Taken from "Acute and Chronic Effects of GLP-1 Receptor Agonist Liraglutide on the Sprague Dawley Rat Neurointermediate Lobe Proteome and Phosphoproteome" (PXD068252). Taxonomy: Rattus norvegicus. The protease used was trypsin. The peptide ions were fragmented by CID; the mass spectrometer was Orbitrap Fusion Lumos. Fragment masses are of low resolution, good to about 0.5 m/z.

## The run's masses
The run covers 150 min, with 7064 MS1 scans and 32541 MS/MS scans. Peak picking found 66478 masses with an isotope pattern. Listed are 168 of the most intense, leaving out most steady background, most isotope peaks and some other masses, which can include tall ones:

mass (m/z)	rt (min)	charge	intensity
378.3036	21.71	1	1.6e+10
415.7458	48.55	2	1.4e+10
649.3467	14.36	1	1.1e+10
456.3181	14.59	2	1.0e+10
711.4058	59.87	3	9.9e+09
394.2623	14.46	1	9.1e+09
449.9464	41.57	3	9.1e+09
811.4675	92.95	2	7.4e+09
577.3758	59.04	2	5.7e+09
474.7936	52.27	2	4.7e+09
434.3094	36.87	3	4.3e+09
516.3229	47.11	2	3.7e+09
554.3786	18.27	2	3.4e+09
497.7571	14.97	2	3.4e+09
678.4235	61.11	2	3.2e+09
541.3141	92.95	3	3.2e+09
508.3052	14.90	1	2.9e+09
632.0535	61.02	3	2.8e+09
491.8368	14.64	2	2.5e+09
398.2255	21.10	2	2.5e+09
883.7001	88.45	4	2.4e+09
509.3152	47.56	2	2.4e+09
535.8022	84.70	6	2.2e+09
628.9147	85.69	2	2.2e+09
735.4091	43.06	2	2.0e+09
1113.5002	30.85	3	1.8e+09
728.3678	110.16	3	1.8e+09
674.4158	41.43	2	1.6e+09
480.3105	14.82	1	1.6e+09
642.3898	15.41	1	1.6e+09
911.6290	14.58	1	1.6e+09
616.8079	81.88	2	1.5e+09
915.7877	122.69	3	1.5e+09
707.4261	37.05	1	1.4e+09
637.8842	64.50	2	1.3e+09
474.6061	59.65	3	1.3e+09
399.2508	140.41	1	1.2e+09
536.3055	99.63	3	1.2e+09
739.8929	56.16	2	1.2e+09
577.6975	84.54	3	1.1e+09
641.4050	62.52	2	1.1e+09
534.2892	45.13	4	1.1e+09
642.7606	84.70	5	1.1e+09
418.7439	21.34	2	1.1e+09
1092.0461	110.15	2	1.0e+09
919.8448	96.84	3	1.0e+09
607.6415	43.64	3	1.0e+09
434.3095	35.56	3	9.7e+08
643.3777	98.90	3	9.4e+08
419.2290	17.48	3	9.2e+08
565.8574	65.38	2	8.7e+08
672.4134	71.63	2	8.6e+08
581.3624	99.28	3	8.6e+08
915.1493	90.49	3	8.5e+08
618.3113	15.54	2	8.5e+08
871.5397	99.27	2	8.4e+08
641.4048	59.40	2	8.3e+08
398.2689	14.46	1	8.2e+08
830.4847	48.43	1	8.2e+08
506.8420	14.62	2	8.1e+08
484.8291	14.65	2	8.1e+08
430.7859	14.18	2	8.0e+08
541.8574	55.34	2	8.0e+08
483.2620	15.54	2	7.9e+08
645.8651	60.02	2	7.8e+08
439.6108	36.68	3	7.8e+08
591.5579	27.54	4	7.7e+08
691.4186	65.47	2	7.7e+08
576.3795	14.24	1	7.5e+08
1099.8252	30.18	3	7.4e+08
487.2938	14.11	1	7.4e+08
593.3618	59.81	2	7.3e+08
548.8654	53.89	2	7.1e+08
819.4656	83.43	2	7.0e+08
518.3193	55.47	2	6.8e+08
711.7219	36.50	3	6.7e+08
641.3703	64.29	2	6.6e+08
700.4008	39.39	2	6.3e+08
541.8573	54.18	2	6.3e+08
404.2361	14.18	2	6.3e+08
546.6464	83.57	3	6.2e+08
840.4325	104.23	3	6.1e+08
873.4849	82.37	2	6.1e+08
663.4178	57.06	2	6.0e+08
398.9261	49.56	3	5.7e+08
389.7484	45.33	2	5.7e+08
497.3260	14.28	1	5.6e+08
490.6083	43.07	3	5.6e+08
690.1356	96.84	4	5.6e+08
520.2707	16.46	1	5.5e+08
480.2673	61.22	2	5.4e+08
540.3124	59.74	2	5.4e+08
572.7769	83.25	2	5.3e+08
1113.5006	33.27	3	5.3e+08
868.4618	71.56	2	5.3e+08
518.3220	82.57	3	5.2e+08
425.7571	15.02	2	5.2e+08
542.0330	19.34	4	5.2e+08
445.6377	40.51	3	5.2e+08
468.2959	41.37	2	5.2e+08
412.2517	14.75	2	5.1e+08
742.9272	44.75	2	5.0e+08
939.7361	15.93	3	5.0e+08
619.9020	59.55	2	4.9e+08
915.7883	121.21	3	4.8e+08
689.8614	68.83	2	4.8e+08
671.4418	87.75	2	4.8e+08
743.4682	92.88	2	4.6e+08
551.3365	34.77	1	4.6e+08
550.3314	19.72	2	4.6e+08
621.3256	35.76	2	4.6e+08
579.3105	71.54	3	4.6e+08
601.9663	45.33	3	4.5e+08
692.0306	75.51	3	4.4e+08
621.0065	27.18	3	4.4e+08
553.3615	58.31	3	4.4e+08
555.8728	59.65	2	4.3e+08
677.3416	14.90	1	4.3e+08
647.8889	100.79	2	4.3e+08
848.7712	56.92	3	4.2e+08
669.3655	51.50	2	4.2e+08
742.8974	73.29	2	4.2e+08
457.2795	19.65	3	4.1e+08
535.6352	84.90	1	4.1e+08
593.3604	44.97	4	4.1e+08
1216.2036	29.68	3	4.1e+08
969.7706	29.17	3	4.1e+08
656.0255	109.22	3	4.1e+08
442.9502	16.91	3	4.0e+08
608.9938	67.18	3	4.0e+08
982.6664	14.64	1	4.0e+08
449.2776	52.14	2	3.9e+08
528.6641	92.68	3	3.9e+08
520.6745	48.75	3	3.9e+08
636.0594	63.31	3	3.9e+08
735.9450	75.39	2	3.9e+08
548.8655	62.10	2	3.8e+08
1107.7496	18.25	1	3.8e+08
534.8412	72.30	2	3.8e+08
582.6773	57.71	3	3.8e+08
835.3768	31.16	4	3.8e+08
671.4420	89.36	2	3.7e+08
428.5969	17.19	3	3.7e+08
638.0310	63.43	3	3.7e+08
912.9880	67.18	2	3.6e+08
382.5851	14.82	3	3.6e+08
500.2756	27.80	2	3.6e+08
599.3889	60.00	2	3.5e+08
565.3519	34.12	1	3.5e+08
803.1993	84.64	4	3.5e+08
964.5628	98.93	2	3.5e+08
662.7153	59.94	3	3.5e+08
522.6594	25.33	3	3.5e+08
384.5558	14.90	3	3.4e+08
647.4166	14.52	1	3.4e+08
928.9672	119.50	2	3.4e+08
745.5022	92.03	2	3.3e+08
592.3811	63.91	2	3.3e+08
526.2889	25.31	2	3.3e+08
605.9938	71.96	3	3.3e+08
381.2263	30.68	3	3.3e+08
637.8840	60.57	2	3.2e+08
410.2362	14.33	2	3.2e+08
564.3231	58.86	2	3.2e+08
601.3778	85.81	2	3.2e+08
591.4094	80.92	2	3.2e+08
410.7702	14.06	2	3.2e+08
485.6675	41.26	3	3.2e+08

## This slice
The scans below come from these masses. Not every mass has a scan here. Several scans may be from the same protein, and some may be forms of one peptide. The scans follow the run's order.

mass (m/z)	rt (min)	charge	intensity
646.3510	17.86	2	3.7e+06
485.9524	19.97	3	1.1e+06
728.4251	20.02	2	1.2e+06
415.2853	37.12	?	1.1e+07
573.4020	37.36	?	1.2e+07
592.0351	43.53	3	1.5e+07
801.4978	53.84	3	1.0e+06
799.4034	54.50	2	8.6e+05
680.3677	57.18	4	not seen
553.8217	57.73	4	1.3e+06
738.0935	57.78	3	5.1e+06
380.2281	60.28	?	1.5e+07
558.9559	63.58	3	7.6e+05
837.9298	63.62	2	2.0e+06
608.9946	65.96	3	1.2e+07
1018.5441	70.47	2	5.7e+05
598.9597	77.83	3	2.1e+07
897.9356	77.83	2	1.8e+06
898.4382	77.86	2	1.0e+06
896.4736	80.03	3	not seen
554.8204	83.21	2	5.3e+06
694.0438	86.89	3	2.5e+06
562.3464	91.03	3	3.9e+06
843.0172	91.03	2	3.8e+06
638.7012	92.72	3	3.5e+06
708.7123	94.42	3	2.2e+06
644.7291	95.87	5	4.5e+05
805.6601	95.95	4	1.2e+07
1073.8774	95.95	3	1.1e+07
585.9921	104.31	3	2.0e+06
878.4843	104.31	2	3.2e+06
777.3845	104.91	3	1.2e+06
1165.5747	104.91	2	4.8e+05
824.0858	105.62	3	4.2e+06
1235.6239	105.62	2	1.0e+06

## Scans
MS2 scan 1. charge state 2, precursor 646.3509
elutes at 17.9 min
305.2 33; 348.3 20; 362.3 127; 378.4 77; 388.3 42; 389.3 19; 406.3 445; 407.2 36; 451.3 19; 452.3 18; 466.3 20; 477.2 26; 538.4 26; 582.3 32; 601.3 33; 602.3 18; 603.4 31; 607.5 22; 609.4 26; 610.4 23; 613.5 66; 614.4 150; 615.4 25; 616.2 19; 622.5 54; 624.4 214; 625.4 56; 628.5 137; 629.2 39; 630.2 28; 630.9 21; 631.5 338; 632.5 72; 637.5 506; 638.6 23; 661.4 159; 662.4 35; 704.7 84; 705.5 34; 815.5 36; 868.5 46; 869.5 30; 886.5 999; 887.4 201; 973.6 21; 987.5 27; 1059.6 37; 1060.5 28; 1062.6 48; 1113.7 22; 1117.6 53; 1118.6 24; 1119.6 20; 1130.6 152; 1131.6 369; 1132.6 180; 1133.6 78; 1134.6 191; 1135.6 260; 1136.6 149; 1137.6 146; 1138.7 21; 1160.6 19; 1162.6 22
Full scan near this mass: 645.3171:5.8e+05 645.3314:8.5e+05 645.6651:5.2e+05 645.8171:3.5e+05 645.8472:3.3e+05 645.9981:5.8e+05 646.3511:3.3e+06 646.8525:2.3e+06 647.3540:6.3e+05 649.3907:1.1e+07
Possible peptides:
1. [+304.2071]-TPQPSASGSR [80%]
2. other [20%]
Protein: Transmembrane protein 238 (Tmem190, D4A5Y0), if the peptide is right
Ion assignments: 477.2 y5 | 661.4 y7 | 886.5 y9 | 631.5 b3 | 815.5 b5 | 973.6 b7 | 1117.6 b9 | 388.3 y4-H2O | 613.5 b3-H2O | 614.4 b3-NH3 | 378.4 a1 | 603.4 a3 | 406.3 y4 or b1 | 637.5 precursor-H2O++ | 615.4 b3-NH3 isotope | 632.5 b3 isotope | 662.4 y7 isotope | 887.4 y9 isotope | 1118.6 b9 isotope

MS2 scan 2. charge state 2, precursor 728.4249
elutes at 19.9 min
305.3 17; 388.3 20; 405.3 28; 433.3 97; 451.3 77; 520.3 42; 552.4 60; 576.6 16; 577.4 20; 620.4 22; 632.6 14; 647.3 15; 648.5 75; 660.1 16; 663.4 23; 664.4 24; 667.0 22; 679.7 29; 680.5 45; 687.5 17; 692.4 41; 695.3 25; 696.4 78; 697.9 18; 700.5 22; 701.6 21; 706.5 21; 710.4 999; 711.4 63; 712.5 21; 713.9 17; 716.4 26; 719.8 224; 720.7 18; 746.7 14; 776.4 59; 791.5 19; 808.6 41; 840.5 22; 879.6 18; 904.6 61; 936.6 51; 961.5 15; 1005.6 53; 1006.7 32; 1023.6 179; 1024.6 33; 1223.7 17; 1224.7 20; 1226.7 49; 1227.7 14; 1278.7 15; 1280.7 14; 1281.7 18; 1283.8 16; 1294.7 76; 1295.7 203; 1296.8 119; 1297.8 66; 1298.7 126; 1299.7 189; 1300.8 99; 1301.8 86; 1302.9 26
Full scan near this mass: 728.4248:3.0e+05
Possible peptides:
1. [+304.2071]-QSGAQQTK[+304.2071] [99%]
Protein: Septin-11 (Septin11, B3GNI6)
Ion assignments: 451.3 y1 | 552.4 y2 | 680.5 y3 | 808.6 y4 | 936.6 y6 | 1023.6 y7 | 433.3 b1 | 520.3 b2 | 577.4 b3 | 648.5 b4 | 776.4 b5 | 904.6 b6 | 663.4 y3-NH3 | 405.3 a1 | 620.4 a4 | 719.8 precursor-H2O++ | 1024.6 y7 isotope

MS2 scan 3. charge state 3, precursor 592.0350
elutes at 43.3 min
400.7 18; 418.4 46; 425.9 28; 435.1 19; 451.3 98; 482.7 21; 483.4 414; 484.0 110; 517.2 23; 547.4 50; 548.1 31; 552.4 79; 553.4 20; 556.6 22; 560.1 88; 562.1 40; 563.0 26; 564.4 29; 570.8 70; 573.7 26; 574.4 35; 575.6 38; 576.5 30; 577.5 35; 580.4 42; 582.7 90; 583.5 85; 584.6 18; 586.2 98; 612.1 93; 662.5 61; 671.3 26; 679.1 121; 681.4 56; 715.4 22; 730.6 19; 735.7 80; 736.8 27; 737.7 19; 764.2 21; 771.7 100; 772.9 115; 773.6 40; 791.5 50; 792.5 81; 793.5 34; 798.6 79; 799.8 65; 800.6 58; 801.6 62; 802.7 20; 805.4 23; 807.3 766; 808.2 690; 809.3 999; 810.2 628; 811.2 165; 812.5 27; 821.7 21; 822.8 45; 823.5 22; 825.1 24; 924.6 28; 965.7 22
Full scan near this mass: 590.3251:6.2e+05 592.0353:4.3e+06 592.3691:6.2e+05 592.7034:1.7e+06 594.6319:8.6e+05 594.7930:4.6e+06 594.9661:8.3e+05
Possible peptides:
1. [+304.2071]-LK[+304.2071]DQETK[+304.2071] [98%]
Protein: Peptidyl-prolyl cis-trans isomerase FKBP9 (Fkbp9, Q66H94)
Ion assignments: 451.3 y1 | 552.4 y2 | 681.4 y3 | 809.3 y4 | 924.6 y5 | 679.1 y6++ | 418.4 b1 | 965.7 b3 | 483.4 b3++ | 612.1 b5++ | 792.5 y4-NH3 | 586.2 precursor-H2O+++ | 553.4 y2 isotope | 793.5 y4-NH3 isotope | 810.2 y4 isotope

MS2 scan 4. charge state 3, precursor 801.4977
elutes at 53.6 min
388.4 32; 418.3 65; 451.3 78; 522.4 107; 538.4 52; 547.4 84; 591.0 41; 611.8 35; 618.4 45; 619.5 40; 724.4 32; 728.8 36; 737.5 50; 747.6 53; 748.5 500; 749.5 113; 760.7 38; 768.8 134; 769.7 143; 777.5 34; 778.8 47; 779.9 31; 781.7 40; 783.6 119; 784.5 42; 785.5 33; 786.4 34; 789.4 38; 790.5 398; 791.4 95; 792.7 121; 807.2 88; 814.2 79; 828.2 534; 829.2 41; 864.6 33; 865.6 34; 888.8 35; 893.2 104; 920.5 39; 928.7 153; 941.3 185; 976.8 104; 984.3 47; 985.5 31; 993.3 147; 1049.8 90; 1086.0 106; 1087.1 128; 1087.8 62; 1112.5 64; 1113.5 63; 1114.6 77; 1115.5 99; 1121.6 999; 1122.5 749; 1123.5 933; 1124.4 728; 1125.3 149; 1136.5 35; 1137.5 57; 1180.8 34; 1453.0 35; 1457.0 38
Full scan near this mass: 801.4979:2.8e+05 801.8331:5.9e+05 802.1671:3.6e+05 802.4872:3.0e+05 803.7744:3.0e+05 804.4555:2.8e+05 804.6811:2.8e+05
Possible peptides:
1. [+304.2071]-LEAGDK[+304.2071]K[+304.2071]PEAK[+304.2071] [99%]
Protein: NADH dehydrogenase [ubiquinone] iron-sulfur protein 3, mitochondrial (Ndufs3, D3ZG43)
Ion assignments: 451.3 y1 | 522.4 y2 | 748.5 y4 | 1180.8 y5 | 591.0 y5++ | 807.2 y6++ | 864.6 y7++ | 893.2 y8++ | 928.7 y9++ | 993.3 y10++ | 418.3 b1 | 547.4 b2 | 618.4 b3 | 790.5 b5 | 828.2 b7++ | 941.3 b9++ | 976.8 b10++ | 749.5 y4 isotope | 791.4 b5 isotope

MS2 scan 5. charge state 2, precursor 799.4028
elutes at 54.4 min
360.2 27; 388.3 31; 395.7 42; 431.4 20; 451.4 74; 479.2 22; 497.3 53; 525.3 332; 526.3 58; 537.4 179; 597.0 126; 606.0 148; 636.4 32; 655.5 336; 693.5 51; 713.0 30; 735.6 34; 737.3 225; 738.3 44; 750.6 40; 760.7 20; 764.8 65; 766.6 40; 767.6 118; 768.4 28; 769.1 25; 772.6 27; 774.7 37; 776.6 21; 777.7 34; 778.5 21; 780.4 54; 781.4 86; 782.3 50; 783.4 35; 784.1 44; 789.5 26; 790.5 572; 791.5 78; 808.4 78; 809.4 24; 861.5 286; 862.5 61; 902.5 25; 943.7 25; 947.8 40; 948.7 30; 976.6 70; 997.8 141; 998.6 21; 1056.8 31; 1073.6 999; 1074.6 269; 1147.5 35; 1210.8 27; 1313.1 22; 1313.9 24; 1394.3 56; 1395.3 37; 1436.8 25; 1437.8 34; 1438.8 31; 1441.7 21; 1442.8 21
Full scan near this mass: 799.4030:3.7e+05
Possible peptides:
1. [+42.0106]-MDVHPDAPGGQK[+304.2071] [99%]
Protein: Protein kinase inhibitor beta, cAMP dependent, catalytic, isoform CRA_a (Pkib, F6Q5H6)
Ion assignments: 451.4 y1 | 636.4 y3 | 693.5 y4 | 861.5 y6 | 431.4 y6++ | 976.6 y7 | 1073.6 y8 | 537.4 y8++ | 1210.8 y9 | 606.0 y9++ | 655.5 y10++ | 713.0 y11++ | 388.3 b3 | 525.3 b4 | 737.3 b6 | 808.4 b7 | 1147.5 b11 | 772.6 y5-H2O | 597.0 y9-H2O++ | 360.2 a3 | 497.3 a4 | 780.4 a7 | 526.3 b4 isotope | 738.3 b6 isotope | 809.4 b7 isotope | 862.5 y6 isotope | 1074.6 y8 isotope

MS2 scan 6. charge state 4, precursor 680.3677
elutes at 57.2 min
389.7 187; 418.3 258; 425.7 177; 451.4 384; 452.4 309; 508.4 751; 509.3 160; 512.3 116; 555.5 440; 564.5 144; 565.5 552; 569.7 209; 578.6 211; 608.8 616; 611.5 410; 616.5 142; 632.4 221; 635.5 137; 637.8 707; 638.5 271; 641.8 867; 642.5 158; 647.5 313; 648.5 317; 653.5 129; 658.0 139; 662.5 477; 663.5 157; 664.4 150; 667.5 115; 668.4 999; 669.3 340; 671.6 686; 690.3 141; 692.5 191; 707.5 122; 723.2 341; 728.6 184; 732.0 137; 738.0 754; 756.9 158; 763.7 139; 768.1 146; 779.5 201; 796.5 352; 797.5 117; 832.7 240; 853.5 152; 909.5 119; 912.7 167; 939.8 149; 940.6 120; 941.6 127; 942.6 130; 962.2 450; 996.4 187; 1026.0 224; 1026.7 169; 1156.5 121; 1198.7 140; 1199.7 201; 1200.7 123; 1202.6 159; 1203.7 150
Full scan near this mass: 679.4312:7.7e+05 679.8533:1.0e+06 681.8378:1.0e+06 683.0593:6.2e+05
Possible peptides:
1. [+304.2071]-IHTGEK[+304.2071]PYEC[+57.0215]VQC[+57.0215]GK[+304.2071] [95%]
Protein: Zinc finger protein 24 (Znf24, Q7TNK3)
Ion assignments: 451.4 y1 | 508.4 y2 | 668.4 y3 | 796.5 y4 | 723.2 y9++ | 418.3 b1 | 832.7 b9++ | 912.7 b10++ | 608.8 b10+++ | 962.2 b11++ | 641.8 b11+++ | 738.0 b13+++ | 779.5 y4-NH3 | 555.5 b2 or b9+++ | 768.1 b8++ or y14+++ | 509.3 y2 isotope | 669.3 y3 isotope | 797.5 y4 isotope

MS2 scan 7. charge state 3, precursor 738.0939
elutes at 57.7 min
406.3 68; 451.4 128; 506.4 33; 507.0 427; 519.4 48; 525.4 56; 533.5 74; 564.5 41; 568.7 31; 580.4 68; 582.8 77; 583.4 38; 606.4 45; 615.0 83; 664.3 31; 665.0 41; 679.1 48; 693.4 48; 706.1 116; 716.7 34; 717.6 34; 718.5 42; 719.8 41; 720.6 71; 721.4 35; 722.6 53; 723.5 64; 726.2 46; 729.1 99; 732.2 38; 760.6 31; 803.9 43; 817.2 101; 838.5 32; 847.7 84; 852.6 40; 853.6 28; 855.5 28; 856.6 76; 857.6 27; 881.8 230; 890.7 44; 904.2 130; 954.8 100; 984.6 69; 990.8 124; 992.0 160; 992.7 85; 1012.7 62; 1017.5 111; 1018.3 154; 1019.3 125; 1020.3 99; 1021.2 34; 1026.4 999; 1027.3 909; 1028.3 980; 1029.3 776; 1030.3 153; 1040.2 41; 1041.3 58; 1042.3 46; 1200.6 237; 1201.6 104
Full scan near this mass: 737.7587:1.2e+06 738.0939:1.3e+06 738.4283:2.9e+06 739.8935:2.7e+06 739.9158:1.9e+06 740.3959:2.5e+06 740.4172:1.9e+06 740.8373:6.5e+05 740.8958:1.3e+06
Possible peptides:
1. [+304.2071]-TLSSYQTDK[+304.2071]EK[+304.2071] [99%]
Protein: Cystatin-B (Cstb, P01041)
Ion assignments: 451.4 y1 | 580.4 y2 | 1012.7 y3 | 507.0 y3++ | 615.0 y5++ | 679.1 y6++ | 760.6 y7++ | 847.7 y9++ | 904.2 y10++ | 406.3 b1 | 519.4 b2 | 606.4 b3 | 693.4 b4 | 856.6 b5 | 984.6 b6 | 1200.6 b8 | 817.2 b9++ | 881.8 b10++ | 857.6 b5 isotope | 1201.6 b8 isotope

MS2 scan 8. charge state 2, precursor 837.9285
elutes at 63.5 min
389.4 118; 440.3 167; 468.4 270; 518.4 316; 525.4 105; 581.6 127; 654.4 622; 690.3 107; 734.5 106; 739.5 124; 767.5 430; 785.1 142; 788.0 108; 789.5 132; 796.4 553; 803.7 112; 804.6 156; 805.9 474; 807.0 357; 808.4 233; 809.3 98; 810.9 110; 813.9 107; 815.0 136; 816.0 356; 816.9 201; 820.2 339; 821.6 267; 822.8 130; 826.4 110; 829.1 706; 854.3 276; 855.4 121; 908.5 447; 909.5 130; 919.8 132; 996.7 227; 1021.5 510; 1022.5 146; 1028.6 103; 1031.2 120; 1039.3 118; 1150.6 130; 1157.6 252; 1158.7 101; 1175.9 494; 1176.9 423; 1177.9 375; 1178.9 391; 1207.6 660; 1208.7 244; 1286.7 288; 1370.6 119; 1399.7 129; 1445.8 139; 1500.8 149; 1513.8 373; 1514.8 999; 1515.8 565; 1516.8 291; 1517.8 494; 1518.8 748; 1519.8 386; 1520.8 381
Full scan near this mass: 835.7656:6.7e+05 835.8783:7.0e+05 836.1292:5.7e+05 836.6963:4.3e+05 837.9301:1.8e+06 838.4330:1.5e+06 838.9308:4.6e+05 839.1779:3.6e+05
Possible peptides:
1. [+304.2071]-YGEISSSEEITR [99%]
Protein: DOP1 leucine zipper like protein B (Dop1b, A0ABK0LFK5)
Ion assignments: 389.4 y3 | 518.4 y4 | 734.5 y6 | 821.6 y7 | 908.5 y8 | 1021.5 y9 | 1150.6 y10 | 1207.6 y11 | 468.4 b1 | 525.4 b2 | 654.4 b3 | 767.5 b4 | 1028.6 b7 | 1157.6 b8 | 1286.7 b9 | 1399.7 b10 | 1500.8 b11 | 440.3 a1 | 739.5 a4 | 829.1 precursor-H2O++ | 822.8 y7 isotope | 909.5 y8 isotope | 1022.5 y9 isotope | 1158.7 b8 isotope | 1208.7 y11 isotope

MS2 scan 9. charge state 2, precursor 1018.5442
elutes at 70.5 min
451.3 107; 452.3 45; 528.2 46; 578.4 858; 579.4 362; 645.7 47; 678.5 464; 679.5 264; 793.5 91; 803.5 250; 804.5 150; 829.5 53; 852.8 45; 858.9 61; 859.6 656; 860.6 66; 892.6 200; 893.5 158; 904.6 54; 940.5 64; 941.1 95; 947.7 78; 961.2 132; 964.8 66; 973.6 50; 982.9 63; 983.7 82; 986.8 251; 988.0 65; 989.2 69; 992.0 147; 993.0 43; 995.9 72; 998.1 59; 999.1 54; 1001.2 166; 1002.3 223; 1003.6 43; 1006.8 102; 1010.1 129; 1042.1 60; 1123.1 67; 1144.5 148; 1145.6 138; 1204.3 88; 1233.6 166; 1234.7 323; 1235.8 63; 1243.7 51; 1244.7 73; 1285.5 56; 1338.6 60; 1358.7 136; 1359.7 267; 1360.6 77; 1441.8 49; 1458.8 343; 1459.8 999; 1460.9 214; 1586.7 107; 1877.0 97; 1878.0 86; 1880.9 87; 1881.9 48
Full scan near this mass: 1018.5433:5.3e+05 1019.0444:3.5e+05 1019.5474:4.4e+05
Possible peptides:
1. [+304.2071]-ASDPQPEDVDGGLK[+304.2071] [90%]
Protein: F-actin-capping protein subunit alpha-1 (Capza1, B2GUZ5)
Ion assignments: 451.3 y1 | 678.5 y4 | 793.5 y5 | 892.6 y6 | 1233.6 y9 | 1458.8 y11 | 578.4 b3 | 803.5 b5 | 1144.5 b8 | 1243.7 b9 | 1358.7 b10 | 1441.8 y11-NH3 | 452.3 y1 isotope | 579.4 b3 isotope | 679.5 y4 isotope | 804.5 b5 isotope

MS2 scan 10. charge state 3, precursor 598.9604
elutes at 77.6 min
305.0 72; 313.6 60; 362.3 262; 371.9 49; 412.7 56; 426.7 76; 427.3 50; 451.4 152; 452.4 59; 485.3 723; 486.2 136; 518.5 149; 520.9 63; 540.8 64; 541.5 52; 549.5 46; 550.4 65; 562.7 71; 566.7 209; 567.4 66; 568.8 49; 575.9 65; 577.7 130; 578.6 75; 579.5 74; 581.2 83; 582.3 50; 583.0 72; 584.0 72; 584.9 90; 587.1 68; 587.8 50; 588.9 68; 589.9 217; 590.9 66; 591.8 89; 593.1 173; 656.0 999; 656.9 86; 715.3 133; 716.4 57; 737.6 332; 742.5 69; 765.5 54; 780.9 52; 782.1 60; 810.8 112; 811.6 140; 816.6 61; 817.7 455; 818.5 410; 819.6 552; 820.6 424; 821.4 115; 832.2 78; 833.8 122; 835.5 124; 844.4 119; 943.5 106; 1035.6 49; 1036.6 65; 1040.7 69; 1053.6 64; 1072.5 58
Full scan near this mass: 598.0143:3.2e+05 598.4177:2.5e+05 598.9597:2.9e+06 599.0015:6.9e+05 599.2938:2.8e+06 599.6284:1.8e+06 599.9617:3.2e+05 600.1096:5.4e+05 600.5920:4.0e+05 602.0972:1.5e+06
Possible peptides:
1. [+304.2071]-FRDEVEDDYFR [99%]
Protein: Sparc/osteonectin, cwcv and kazal like domains proteoglycan 1 (Spock1, A0A8I6ATZ8)
Ion assignments: 485.3 y3 | 715.3 y5 | 844.4 y6 | 943.5 y7 | 1072.5 y8 | 362.3 b3++ | 540.8 b6++ | 656.0 b8++ | 737.6 b9++ | 810.8 b10++ | 835.5 b4-NH3 | 593.1 precursor-H2O+++ | 486.2 y3 isotope | 716.4 y5 isotope

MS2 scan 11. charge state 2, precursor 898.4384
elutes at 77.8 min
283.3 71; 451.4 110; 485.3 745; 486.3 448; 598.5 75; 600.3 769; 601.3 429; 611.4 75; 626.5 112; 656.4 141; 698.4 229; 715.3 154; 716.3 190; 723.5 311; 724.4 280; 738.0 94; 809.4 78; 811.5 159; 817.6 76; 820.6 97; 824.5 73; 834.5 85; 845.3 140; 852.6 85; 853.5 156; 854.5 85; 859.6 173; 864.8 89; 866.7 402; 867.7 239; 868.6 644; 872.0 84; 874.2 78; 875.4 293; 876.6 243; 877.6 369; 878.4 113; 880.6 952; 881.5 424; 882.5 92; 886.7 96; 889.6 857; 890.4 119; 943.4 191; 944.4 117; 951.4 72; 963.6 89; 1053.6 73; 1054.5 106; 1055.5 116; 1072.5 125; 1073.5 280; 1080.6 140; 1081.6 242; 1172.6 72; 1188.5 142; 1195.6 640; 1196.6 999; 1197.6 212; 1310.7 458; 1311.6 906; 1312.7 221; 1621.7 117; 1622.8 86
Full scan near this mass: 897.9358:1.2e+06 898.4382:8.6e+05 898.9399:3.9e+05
Possible peptides:
1. [+304.2071]-FRDEVEDDYFR picked at isotope +1 [99%]
Protein: Sparc/osteonectin, cwcv and kazal like domains proteoglycan 1 (Spock1, A0A8I6ATZ8)
Ion assignments: 485.3 y3 | 600.3 y4 | 715.3 y5 | 943.4 y7 | 1072.5 y8 | 723.5 b3 | 852.6 b4 | 951.4 b5 | 1080.6 b6 | 1195.6 b7 | 598.5 b7++ | 1310.7 b8 | 1054.5 y8-H2O | 1055.5 y8-NH3 | 834.5 b4-H2O | 824.5 a4 | 944.4 y7 isotope

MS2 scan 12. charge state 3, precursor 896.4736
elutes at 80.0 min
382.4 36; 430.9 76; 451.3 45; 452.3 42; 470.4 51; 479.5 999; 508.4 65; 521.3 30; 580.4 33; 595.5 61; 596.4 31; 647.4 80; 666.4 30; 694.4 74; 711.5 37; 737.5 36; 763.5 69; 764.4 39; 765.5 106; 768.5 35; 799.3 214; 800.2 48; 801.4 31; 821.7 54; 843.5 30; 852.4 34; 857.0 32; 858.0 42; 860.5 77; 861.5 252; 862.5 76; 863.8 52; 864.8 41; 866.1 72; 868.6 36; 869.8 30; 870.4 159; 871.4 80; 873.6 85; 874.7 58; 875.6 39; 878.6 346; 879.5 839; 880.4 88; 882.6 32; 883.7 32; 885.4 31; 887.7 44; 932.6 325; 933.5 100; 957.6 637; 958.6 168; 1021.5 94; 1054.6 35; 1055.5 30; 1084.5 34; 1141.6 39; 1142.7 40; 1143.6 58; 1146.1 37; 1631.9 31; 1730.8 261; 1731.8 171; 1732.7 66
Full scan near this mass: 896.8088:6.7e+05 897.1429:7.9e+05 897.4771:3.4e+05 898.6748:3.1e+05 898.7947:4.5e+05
Possible peptides:
1. [+304.2071]-DGAVTLAPAADEEGEPPPASGK[+304.2071] [99%]
Protein: Spire-type actin nucleation factor 1 (Spire1, A0A0G2JZR0)
Ion assignments: 451.3 y1 | 508.4 y2 | 595.5 y3 | 666.4 y4 | 763.5 y5 | 382.4 y5++ | 860.5 y6 | 430.9 y6++ | 957.6 y7 | 479.5 y7++ | 1143.6 y9 | 878.6 y15++ | 1021.5 y18++ | 647.4 b4 | 861.5 b6 | 932.6 b7 | 1730.8 b15 | 866.1 b15++ | 870.4 y15-NH3++ | 857.0 b15-H2O++ | 596.4 y3 isotope | 764.4 y5 isotope | 862.5 b6 isotope | 933.5 b7 isotope | 958.6 y7 isotope | 1731.8 b15 isotope

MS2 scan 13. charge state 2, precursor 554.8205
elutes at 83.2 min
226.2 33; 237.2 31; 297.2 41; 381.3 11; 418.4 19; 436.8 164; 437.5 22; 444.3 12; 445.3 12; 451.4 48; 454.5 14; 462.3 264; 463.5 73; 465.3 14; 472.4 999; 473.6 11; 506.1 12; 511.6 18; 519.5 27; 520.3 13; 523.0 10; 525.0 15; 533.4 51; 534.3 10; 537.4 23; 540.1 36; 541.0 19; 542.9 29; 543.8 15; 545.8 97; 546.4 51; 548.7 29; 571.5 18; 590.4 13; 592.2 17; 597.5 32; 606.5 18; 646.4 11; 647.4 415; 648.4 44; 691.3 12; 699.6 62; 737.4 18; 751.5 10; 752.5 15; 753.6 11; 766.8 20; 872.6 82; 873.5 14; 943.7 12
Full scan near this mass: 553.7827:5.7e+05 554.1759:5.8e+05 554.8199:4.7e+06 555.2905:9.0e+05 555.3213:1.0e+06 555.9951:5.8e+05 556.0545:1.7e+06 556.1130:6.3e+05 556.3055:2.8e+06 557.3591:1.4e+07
Possible peptides:
1. [+304.2071]-LTQPQAF [98%]
Protein: Purine nucleoside phosphorylase (Pnp, P85973)
Ion assignments: 237.2 y2 | 462.3 y4 | 519.5 b2 | 647.4 b3 | 872.6 b5 | 545.8 precursor-H2O++ | 648.4 b3 isotope | 873.5 b5 isotope

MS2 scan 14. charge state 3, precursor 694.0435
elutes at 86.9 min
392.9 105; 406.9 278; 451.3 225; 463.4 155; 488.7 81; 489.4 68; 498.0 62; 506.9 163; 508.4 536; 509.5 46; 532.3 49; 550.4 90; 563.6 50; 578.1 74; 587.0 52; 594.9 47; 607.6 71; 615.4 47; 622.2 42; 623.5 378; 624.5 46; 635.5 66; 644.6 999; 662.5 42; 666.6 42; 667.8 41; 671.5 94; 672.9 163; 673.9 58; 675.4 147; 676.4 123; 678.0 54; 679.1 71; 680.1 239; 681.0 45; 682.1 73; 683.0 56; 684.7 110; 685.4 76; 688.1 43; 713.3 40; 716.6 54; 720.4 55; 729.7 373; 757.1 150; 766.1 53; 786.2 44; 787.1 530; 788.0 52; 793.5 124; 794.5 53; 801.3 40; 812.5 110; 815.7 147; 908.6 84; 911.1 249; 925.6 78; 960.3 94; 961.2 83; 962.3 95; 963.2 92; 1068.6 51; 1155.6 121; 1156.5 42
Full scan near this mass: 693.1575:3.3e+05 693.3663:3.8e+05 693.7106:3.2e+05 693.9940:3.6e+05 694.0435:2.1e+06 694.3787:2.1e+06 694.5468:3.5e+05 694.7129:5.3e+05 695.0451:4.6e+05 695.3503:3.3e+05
Possible peptides:
1. [+304.2071]-ALWHLSC[+57.0215]DVADGK[+304.2071] [99%]
Protein: Glycogen debranching enzyme (Agl, A6HVA9)
Ion assignments: 451.3 y1 | 508.4 y2 | 623.5 y3 | 793.5 y5 | 908.6 y6 | 1068.6 y7 | 1155.6 y8 | 489.4 b2 | 675.4 b3 | 812.5 b4 | 406.9 b4++ | 925.6 b5 | 463.4 b5++ | 506.9 b6++ | 587.0 b7++ | 644.6 b8++ | 729.7 b10++ | 787.1 b11++ | 815.7 b12++ | 509.5 y2 isotope | 624.5 y3 isotope | 1156.5 y8 isotope

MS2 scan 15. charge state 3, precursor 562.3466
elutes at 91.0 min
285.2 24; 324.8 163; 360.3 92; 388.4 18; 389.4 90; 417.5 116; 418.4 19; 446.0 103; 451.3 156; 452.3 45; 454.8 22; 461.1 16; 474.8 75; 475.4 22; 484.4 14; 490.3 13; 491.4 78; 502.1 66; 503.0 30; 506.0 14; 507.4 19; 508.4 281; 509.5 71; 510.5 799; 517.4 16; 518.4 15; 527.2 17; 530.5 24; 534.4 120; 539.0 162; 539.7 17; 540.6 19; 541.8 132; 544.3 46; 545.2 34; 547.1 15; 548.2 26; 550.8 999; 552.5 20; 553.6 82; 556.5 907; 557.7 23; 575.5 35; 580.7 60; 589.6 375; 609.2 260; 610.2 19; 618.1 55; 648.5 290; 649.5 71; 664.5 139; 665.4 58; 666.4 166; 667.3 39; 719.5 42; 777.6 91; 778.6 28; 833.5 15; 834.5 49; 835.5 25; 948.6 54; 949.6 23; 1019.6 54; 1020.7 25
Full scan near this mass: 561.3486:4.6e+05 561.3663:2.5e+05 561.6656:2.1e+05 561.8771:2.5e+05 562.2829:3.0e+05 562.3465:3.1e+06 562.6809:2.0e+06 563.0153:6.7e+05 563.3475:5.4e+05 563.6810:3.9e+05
Possible peptides:
1. [+304.2071]-FLVIGNAGTGK[+304.2071] [99%]
Protein: Ras-related protein Rab-4A (Rab4a, P05714)
Ion assignments: 451.3 y1 | 508.4 y2 | 666.4 y4 | 454.8 y7++ | 664.5 b3 | 777.6 b4 | 389.4 b4++ | 834.5 b5 | 948.6 b6 | 1019.6 b7 | 510.5 b7++ | 539.0 b8++ | 589.6 b9++ | 491.4 y2-NH3 | 648.5 y4-H2O | 719.5 y5-H2O | 360.3 y5-H2O++ | 446.0 y7-H2O++ | 609.2 b10-H2O++ or y10-NH3++ | 556.5 precursor-H2O+++ | 509.5 y2 isotope | 665.4 b3 isotope | 667.3 y4 isotope | 778.6 b4 isotope | 835.5 b5 isotope | 949.6 b6 isotope | 1020.7 b7 isotope

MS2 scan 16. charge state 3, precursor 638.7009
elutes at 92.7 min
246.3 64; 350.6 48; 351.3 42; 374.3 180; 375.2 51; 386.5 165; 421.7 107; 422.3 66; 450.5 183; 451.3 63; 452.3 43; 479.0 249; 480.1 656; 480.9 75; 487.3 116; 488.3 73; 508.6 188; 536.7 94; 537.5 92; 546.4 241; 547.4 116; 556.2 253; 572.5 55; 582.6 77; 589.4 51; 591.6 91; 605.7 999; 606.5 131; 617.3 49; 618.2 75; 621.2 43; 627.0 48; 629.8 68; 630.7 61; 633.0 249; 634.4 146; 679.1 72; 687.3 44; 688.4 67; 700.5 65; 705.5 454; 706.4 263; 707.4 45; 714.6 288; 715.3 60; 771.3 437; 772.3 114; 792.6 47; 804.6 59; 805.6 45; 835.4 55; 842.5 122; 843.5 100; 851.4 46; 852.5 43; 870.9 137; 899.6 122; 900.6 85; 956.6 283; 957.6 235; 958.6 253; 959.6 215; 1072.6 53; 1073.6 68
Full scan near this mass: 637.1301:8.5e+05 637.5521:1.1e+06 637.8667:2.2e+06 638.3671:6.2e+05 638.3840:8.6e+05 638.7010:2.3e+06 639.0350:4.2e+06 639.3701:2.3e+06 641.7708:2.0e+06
Possible peptides:
1. [+304.2071]-QLPGAAGGPGVAFLQAR [99%]
Protein: CLN6, transmembrane ER protein (Cln6, D3ZZ46)
Ion assignments: 246.3 y2 | 374.3 y3 | 487.3 y4 | 634.4 y5 | 705.5 y6 | 804.6 y7 | 958.6 y9 | 480.1 y9++ | 508.6 y10++ | 1072.6 y11 | 536.7 y11++ | 572.5 y12++ | 546.4 b2 | 700.5 b4 | 386.5 b5++ | 842.5 b6 | 899.6 b7 | 450.5 b7++ | 956.6 b8 | 479.0 b8++ | 556.2 b10++ | 605.7 b11++ | 714.6 b13++ | 771.3 b14++ | 870.9 b16++ | 617.3 y5-NH3 | 688.4 y6-NH3 | 633.0 precursor-H2O+++ | 375.2 y3 isotope | 547.4 b2 isotope | 706.4 y6 isotope | 900.6 b7 isotope

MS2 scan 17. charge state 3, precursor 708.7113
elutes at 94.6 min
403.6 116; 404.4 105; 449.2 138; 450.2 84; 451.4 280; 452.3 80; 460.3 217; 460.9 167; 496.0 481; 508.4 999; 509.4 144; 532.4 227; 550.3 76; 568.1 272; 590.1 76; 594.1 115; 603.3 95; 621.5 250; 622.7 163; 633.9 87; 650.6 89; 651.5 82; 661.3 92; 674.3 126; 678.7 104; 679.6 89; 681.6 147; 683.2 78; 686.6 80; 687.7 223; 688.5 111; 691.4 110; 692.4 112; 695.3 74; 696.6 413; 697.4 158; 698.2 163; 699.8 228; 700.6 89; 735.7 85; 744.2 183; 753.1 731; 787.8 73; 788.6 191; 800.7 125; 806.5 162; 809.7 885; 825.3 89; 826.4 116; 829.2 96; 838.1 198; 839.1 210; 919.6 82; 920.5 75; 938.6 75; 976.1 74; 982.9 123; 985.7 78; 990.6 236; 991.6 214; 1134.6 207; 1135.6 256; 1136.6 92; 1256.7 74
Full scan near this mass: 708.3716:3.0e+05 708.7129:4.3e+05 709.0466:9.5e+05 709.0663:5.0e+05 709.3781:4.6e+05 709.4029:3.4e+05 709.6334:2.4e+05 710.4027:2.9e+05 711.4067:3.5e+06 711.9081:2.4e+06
Possible peptides:
1. [+304.2071]-SGQSAALAPVLQFTNC[+57.0215]R [99%]
Protein: N-acetylglucosamine-6-phosphate deacetylase (Amdhd2, Q5BJY6)
Ion assignments: 449.2 y3 | 550.3 y4 | 825.3 y6 | 938.6 y7 | 1134.6 y9 | 568.1 y9++ | 603.3 y10++ | 695.3 y12++ | 806.5 b6 | 919.6 b7 | 990.6 b8 | 496.0 b8++ | 594.1 b10++ | 650.6 b11++ | 787.8 b13++ | 686.6 y12-H2O++

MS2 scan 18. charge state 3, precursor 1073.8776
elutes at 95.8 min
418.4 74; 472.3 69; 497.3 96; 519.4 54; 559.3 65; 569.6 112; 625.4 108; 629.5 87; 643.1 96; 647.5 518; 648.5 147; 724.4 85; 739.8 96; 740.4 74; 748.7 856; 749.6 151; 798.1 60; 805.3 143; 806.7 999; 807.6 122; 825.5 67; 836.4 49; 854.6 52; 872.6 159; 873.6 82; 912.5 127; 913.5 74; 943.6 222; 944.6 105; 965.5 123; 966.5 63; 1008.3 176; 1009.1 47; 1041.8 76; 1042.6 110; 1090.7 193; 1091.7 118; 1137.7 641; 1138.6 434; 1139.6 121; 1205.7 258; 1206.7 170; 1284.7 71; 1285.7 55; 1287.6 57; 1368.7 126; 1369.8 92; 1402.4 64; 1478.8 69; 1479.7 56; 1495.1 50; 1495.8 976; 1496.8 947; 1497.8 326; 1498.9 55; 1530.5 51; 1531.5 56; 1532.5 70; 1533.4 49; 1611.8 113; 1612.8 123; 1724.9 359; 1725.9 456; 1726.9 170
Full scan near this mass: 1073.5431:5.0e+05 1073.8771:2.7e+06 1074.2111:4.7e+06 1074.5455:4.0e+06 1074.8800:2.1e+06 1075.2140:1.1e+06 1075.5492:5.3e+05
Compared with scan 13, this peptide measures about 2110.98 Da heavier. Recurring here: that scan's b2, b3 and b5.
Possible peptides:
1. [+304.2071]-LTQPQAFDYNEIPNFPQSTVQGHAGR [99%]
Protein: Purine nucleoside phosphorylase (Pnp, P85973)
Ion assignments: 497.3 y5 | 625.4 y6 | 724.4 y7 | 825.5 y8 | 912.5 y9 | 1137.7 y11 | 569.6 y11++ | 1284.7 y12 | 643.1 y12++ | 1495.8 y14 | 748.7 y14++ | 805.3 y15++ | 1008.3 y18++ | 418.4 b1 | 519.4 b2 | 647.5 b3 | 872.6 b5 | 943.6 b6 | 472.3 b6++ | 1090.7 b7 | 1205.7 b8 | 1368.7 b9 | 1611.8 b11 | 806.7 b11++ | 1724.9 b12 | 1495.1 b24++ | 1478.8 y14-NH3 | 629.5 b3-H2O | 854.6 b5-H2O | 648.5 b3 isotope | 873.6 b5 isotope | 913.5 y9 isotope | 944.6 b6 isotope | 1091.7 b7 isotope | 1138.6 y11 isotope | 1206.7 b8 isotope | 1285.7 y12 isotope | 1369.8 b9 isotope | 1479.7 y14-NH3 isotope | 1496.8 y14 isotope | 1612.8 b11 isotope | 1725.9 b12 isotope

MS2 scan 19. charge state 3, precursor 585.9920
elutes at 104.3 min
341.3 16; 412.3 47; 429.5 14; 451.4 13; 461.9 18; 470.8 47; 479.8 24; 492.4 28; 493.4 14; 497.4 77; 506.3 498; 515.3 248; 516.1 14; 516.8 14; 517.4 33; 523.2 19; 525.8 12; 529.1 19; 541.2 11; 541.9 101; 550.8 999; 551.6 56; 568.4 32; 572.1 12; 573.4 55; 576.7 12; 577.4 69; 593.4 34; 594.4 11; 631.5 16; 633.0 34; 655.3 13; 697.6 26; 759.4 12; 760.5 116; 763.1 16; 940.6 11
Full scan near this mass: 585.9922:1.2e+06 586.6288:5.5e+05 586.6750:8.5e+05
Possible peptides:
1. [+304.2071]-FAPVDESITFIGR [90%]
Protein: WASH complex subunit 5 (Washc5, A0A8I6AFP0)
Ion assignments: 492.4 y4 | 593.4 y5 | 633.0 b9++ | 573.4 b8-H2O++ | 697.6 b10-H2O++ | 594.4 y5 isotope

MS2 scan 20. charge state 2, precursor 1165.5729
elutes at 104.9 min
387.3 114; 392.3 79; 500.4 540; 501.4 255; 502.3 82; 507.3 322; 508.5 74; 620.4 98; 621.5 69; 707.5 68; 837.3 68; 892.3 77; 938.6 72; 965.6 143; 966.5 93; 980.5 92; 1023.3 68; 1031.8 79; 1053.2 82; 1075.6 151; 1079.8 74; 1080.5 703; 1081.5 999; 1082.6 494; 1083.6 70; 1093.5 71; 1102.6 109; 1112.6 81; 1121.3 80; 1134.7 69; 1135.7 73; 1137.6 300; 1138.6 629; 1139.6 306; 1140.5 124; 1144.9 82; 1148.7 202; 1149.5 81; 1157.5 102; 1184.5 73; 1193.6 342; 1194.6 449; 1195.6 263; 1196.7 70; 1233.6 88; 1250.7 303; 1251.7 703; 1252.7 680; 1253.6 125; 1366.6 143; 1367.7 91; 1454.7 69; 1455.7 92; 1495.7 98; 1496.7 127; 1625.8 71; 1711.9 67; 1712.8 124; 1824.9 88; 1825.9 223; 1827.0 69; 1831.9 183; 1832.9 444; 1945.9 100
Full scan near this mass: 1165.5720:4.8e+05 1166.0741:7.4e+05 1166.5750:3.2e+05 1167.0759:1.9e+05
Possible peptides:
1. [+304.2071]-SDLSEEDLPYYVDLPDR [99%]
Protein: DOP1 leucine zipper like protein B (Dop1b, A0ABK0LFK5)
Ion assignments: 387.3 y3 | 500.4 y4 | 1137.6 y9 | 1250.7 y10 | 392.3 b1 | 507.3 b2 | 620.4 b3 | 707.5 b4 | 965.6 b6 | 1080.5 b7 | 1193.6 b8 | 1233.6 y10-NH3 | 508.5 b2 isotope | 966.5 b6 isotope

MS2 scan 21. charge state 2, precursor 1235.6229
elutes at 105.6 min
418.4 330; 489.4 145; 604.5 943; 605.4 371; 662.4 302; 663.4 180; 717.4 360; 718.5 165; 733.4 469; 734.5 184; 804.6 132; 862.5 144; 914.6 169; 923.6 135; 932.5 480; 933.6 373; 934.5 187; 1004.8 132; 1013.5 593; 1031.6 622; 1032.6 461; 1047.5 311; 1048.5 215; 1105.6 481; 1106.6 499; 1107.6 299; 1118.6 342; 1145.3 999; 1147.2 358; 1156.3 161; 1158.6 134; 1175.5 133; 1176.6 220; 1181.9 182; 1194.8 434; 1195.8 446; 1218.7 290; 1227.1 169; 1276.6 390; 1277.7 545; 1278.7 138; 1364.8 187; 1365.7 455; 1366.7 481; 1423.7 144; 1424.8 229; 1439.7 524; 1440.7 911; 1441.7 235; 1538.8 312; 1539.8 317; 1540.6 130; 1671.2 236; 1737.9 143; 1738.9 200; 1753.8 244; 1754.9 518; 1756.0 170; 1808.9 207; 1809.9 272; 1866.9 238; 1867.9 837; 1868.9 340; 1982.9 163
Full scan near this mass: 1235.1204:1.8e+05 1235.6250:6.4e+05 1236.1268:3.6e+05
Possible peptides:
1. [+304.2071]-IADISQVYTQNAEMRPLGC[+57.0215] [99%]
Protein: Proteasome subunit alpha type-6 (Psma6, P60901)
Ion assignments: 733.4 y6 | 862.5 y7 | 1047.5 y9 | 1175.5 y10 | 1276.6 y11 | 1439.7 y12 | 1538.8 y13 | 1753.8 y15 | 1866.9 y16 | 418.4 b1 | 489.4 b2 | 604.5 b3 | 717.4 b4 | 804.6 b5 | 932.5 b6 | 1031.6 b7 | 1194.8 b8 | 1423.7 b10 | 1737.9 b13 | 1158.6 y10-NH3 | 914.6 b6-H2O | 1176.6 b8-H2O | 605.4 b3 isotope | 718.5 b4 isotope | 734.5 y6 isotope | 1032.6 b7 isotope | 1048.5 y9 isotope | 1539.8 y13 isotope

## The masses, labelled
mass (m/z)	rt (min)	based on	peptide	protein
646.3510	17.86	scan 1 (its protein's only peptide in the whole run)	[+304.2071]-TPQPSASGSR (uncertain)	Tmem190, if the peptide is right (rests on one peptide)
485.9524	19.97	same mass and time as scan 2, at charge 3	[+304.2071]-QSGAQQTK[+304.2071]	Septin11
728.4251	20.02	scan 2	[+304.2071]-QSGAQQTK[+304.2071]	Septin11
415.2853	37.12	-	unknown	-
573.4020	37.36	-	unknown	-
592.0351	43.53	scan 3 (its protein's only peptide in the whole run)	[+304.2071]-LK[+304.2071]DQETK[+304.2071]	Fkbp9 (rests on one peptide)
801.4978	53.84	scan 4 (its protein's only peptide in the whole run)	[+304.2071]-LEAGDK[+304.2071]K[+304.2071]PEAK[+304.2071]	Ndufs3 (rests on one peptide)
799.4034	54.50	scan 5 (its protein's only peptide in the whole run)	[+42.0106]-MDVHPDAPGGQK[+304.2071]	Pkib (rests on one peptide)
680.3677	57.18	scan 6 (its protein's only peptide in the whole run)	[+304.2071]-IHTGEK[+304.2071]PYEC[+57.0215]VQC[+57.0215]GK[+304.2071]	Znf24 (rests on one peptide)
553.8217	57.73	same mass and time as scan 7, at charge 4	[+304.2071]-TLSSYQTDK[+304.2071]EK[+304.2071]	Cstb
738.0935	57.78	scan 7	[+304.2071]-TLSSYQTDK[+304.2071]EK[+304.2071]	Cstb
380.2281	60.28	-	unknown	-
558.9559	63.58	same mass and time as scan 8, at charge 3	[+304.2071]-YGEISSSEEITR	Dop1b
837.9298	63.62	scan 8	[+304.2071]-YGEISSSEEITR	Dop1b
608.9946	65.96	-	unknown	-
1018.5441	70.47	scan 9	[+304.2071]-ASDPQPEDVDGGLK[+304.2071]	Capza1
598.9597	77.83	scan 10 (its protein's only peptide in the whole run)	[+304.2071]-FRDEVEDDYFR	Spock1 (rests on one peptide)
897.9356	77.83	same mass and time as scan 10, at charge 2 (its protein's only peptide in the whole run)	[+304.2071]-FRDEVEDDYFR	Spock1 (rests on one peptide)
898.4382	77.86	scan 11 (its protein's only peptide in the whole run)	[+304.2071]-FRDEVEDDYFR picked at isotope +1	Spock1 (rests on one peptide)
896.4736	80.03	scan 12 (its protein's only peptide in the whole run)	[+304.2071]-DGAVTLAPAADEEGEPPPASGK[+304.2071]	Spire1 (rests on one peptide)
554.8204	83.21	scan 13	[+304.2071]-LTQPQAF	Pnp
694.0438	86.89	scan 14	[+304.2071]-ALWHLSC[+57.0215]DVADGK[+304.2071]	Agl
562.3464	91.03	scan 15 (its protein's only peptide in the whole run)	[+304.2071]-FLVIGNAGTGK[+304.2071]	Rab4a (rests on one peptide)
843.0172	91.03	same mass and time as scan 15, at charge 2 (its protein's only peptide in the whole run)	[+304.2071]-FLVIGNAGTGK[+304.2071]	Rab4a (rests on one peptide)
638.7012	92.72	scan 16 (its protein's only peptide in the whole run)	[+304.2071]-QLPGAAGGPGVAFLQAR	Cln6 (rests on one peptide)
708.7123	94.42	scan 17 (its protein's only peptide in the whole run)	[+304.2071]-SGQSAALAPVLQFTNC[+57.0215]R	Amdhd2 (rests on one peptide)
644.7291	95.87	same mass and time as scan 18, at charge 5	[+304.2071]-LTQPQAFDYNEIPNFPQSTVQGHAGR	Pnp
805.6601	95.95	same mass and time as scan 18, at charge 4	[+304.2071]-LTQPQAFDYNEIPNFPQSTVQGHAGR	Pnp
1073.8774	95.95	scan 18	[+304.2071]-LTQPQAFDYNEIPNFPQSTVQGHAGR	Pnp
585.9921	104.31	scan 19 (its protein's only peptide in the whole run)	[+304.2071]-FAPVDESITFIGR	Washc5 (rests on one peptide)
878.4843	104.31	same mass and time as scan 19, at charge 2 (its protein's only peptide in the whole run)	[+304.2071]-FAPVDESITFIGR	Washc5 (rests on one peptide)
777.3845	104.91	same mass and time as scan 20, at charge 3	[+304.2071]-SDLSEEDLPYYVDLPDR	Dop1b
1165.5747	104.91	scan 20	[+304.2071]-SDLSEEDLPYYVDLPDR	Dop1b
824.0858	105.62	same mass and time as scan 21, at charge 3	[+304.2071]-IADISQVYTQNAEMRPLGC[+57.0215]	Psma6
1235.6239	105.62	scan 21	[+304.2071]-IADISQVYTQNAEMRPLGC[+57.0215]	Psma6

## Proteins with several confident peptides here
- Scans 8 and 20: 2 peptides of DOP1 leucine zipper like protein B (Dop1b, A0ABK0LFK5). These scans cover residues 1079-1095 and 2222-2233 of its 2306 residues.
- Scans 13 and 18: 2 peptides of Purine nucleoside phosphorylase (Pnp, P85973). These scans cover residues 42-67 of its 289 residues.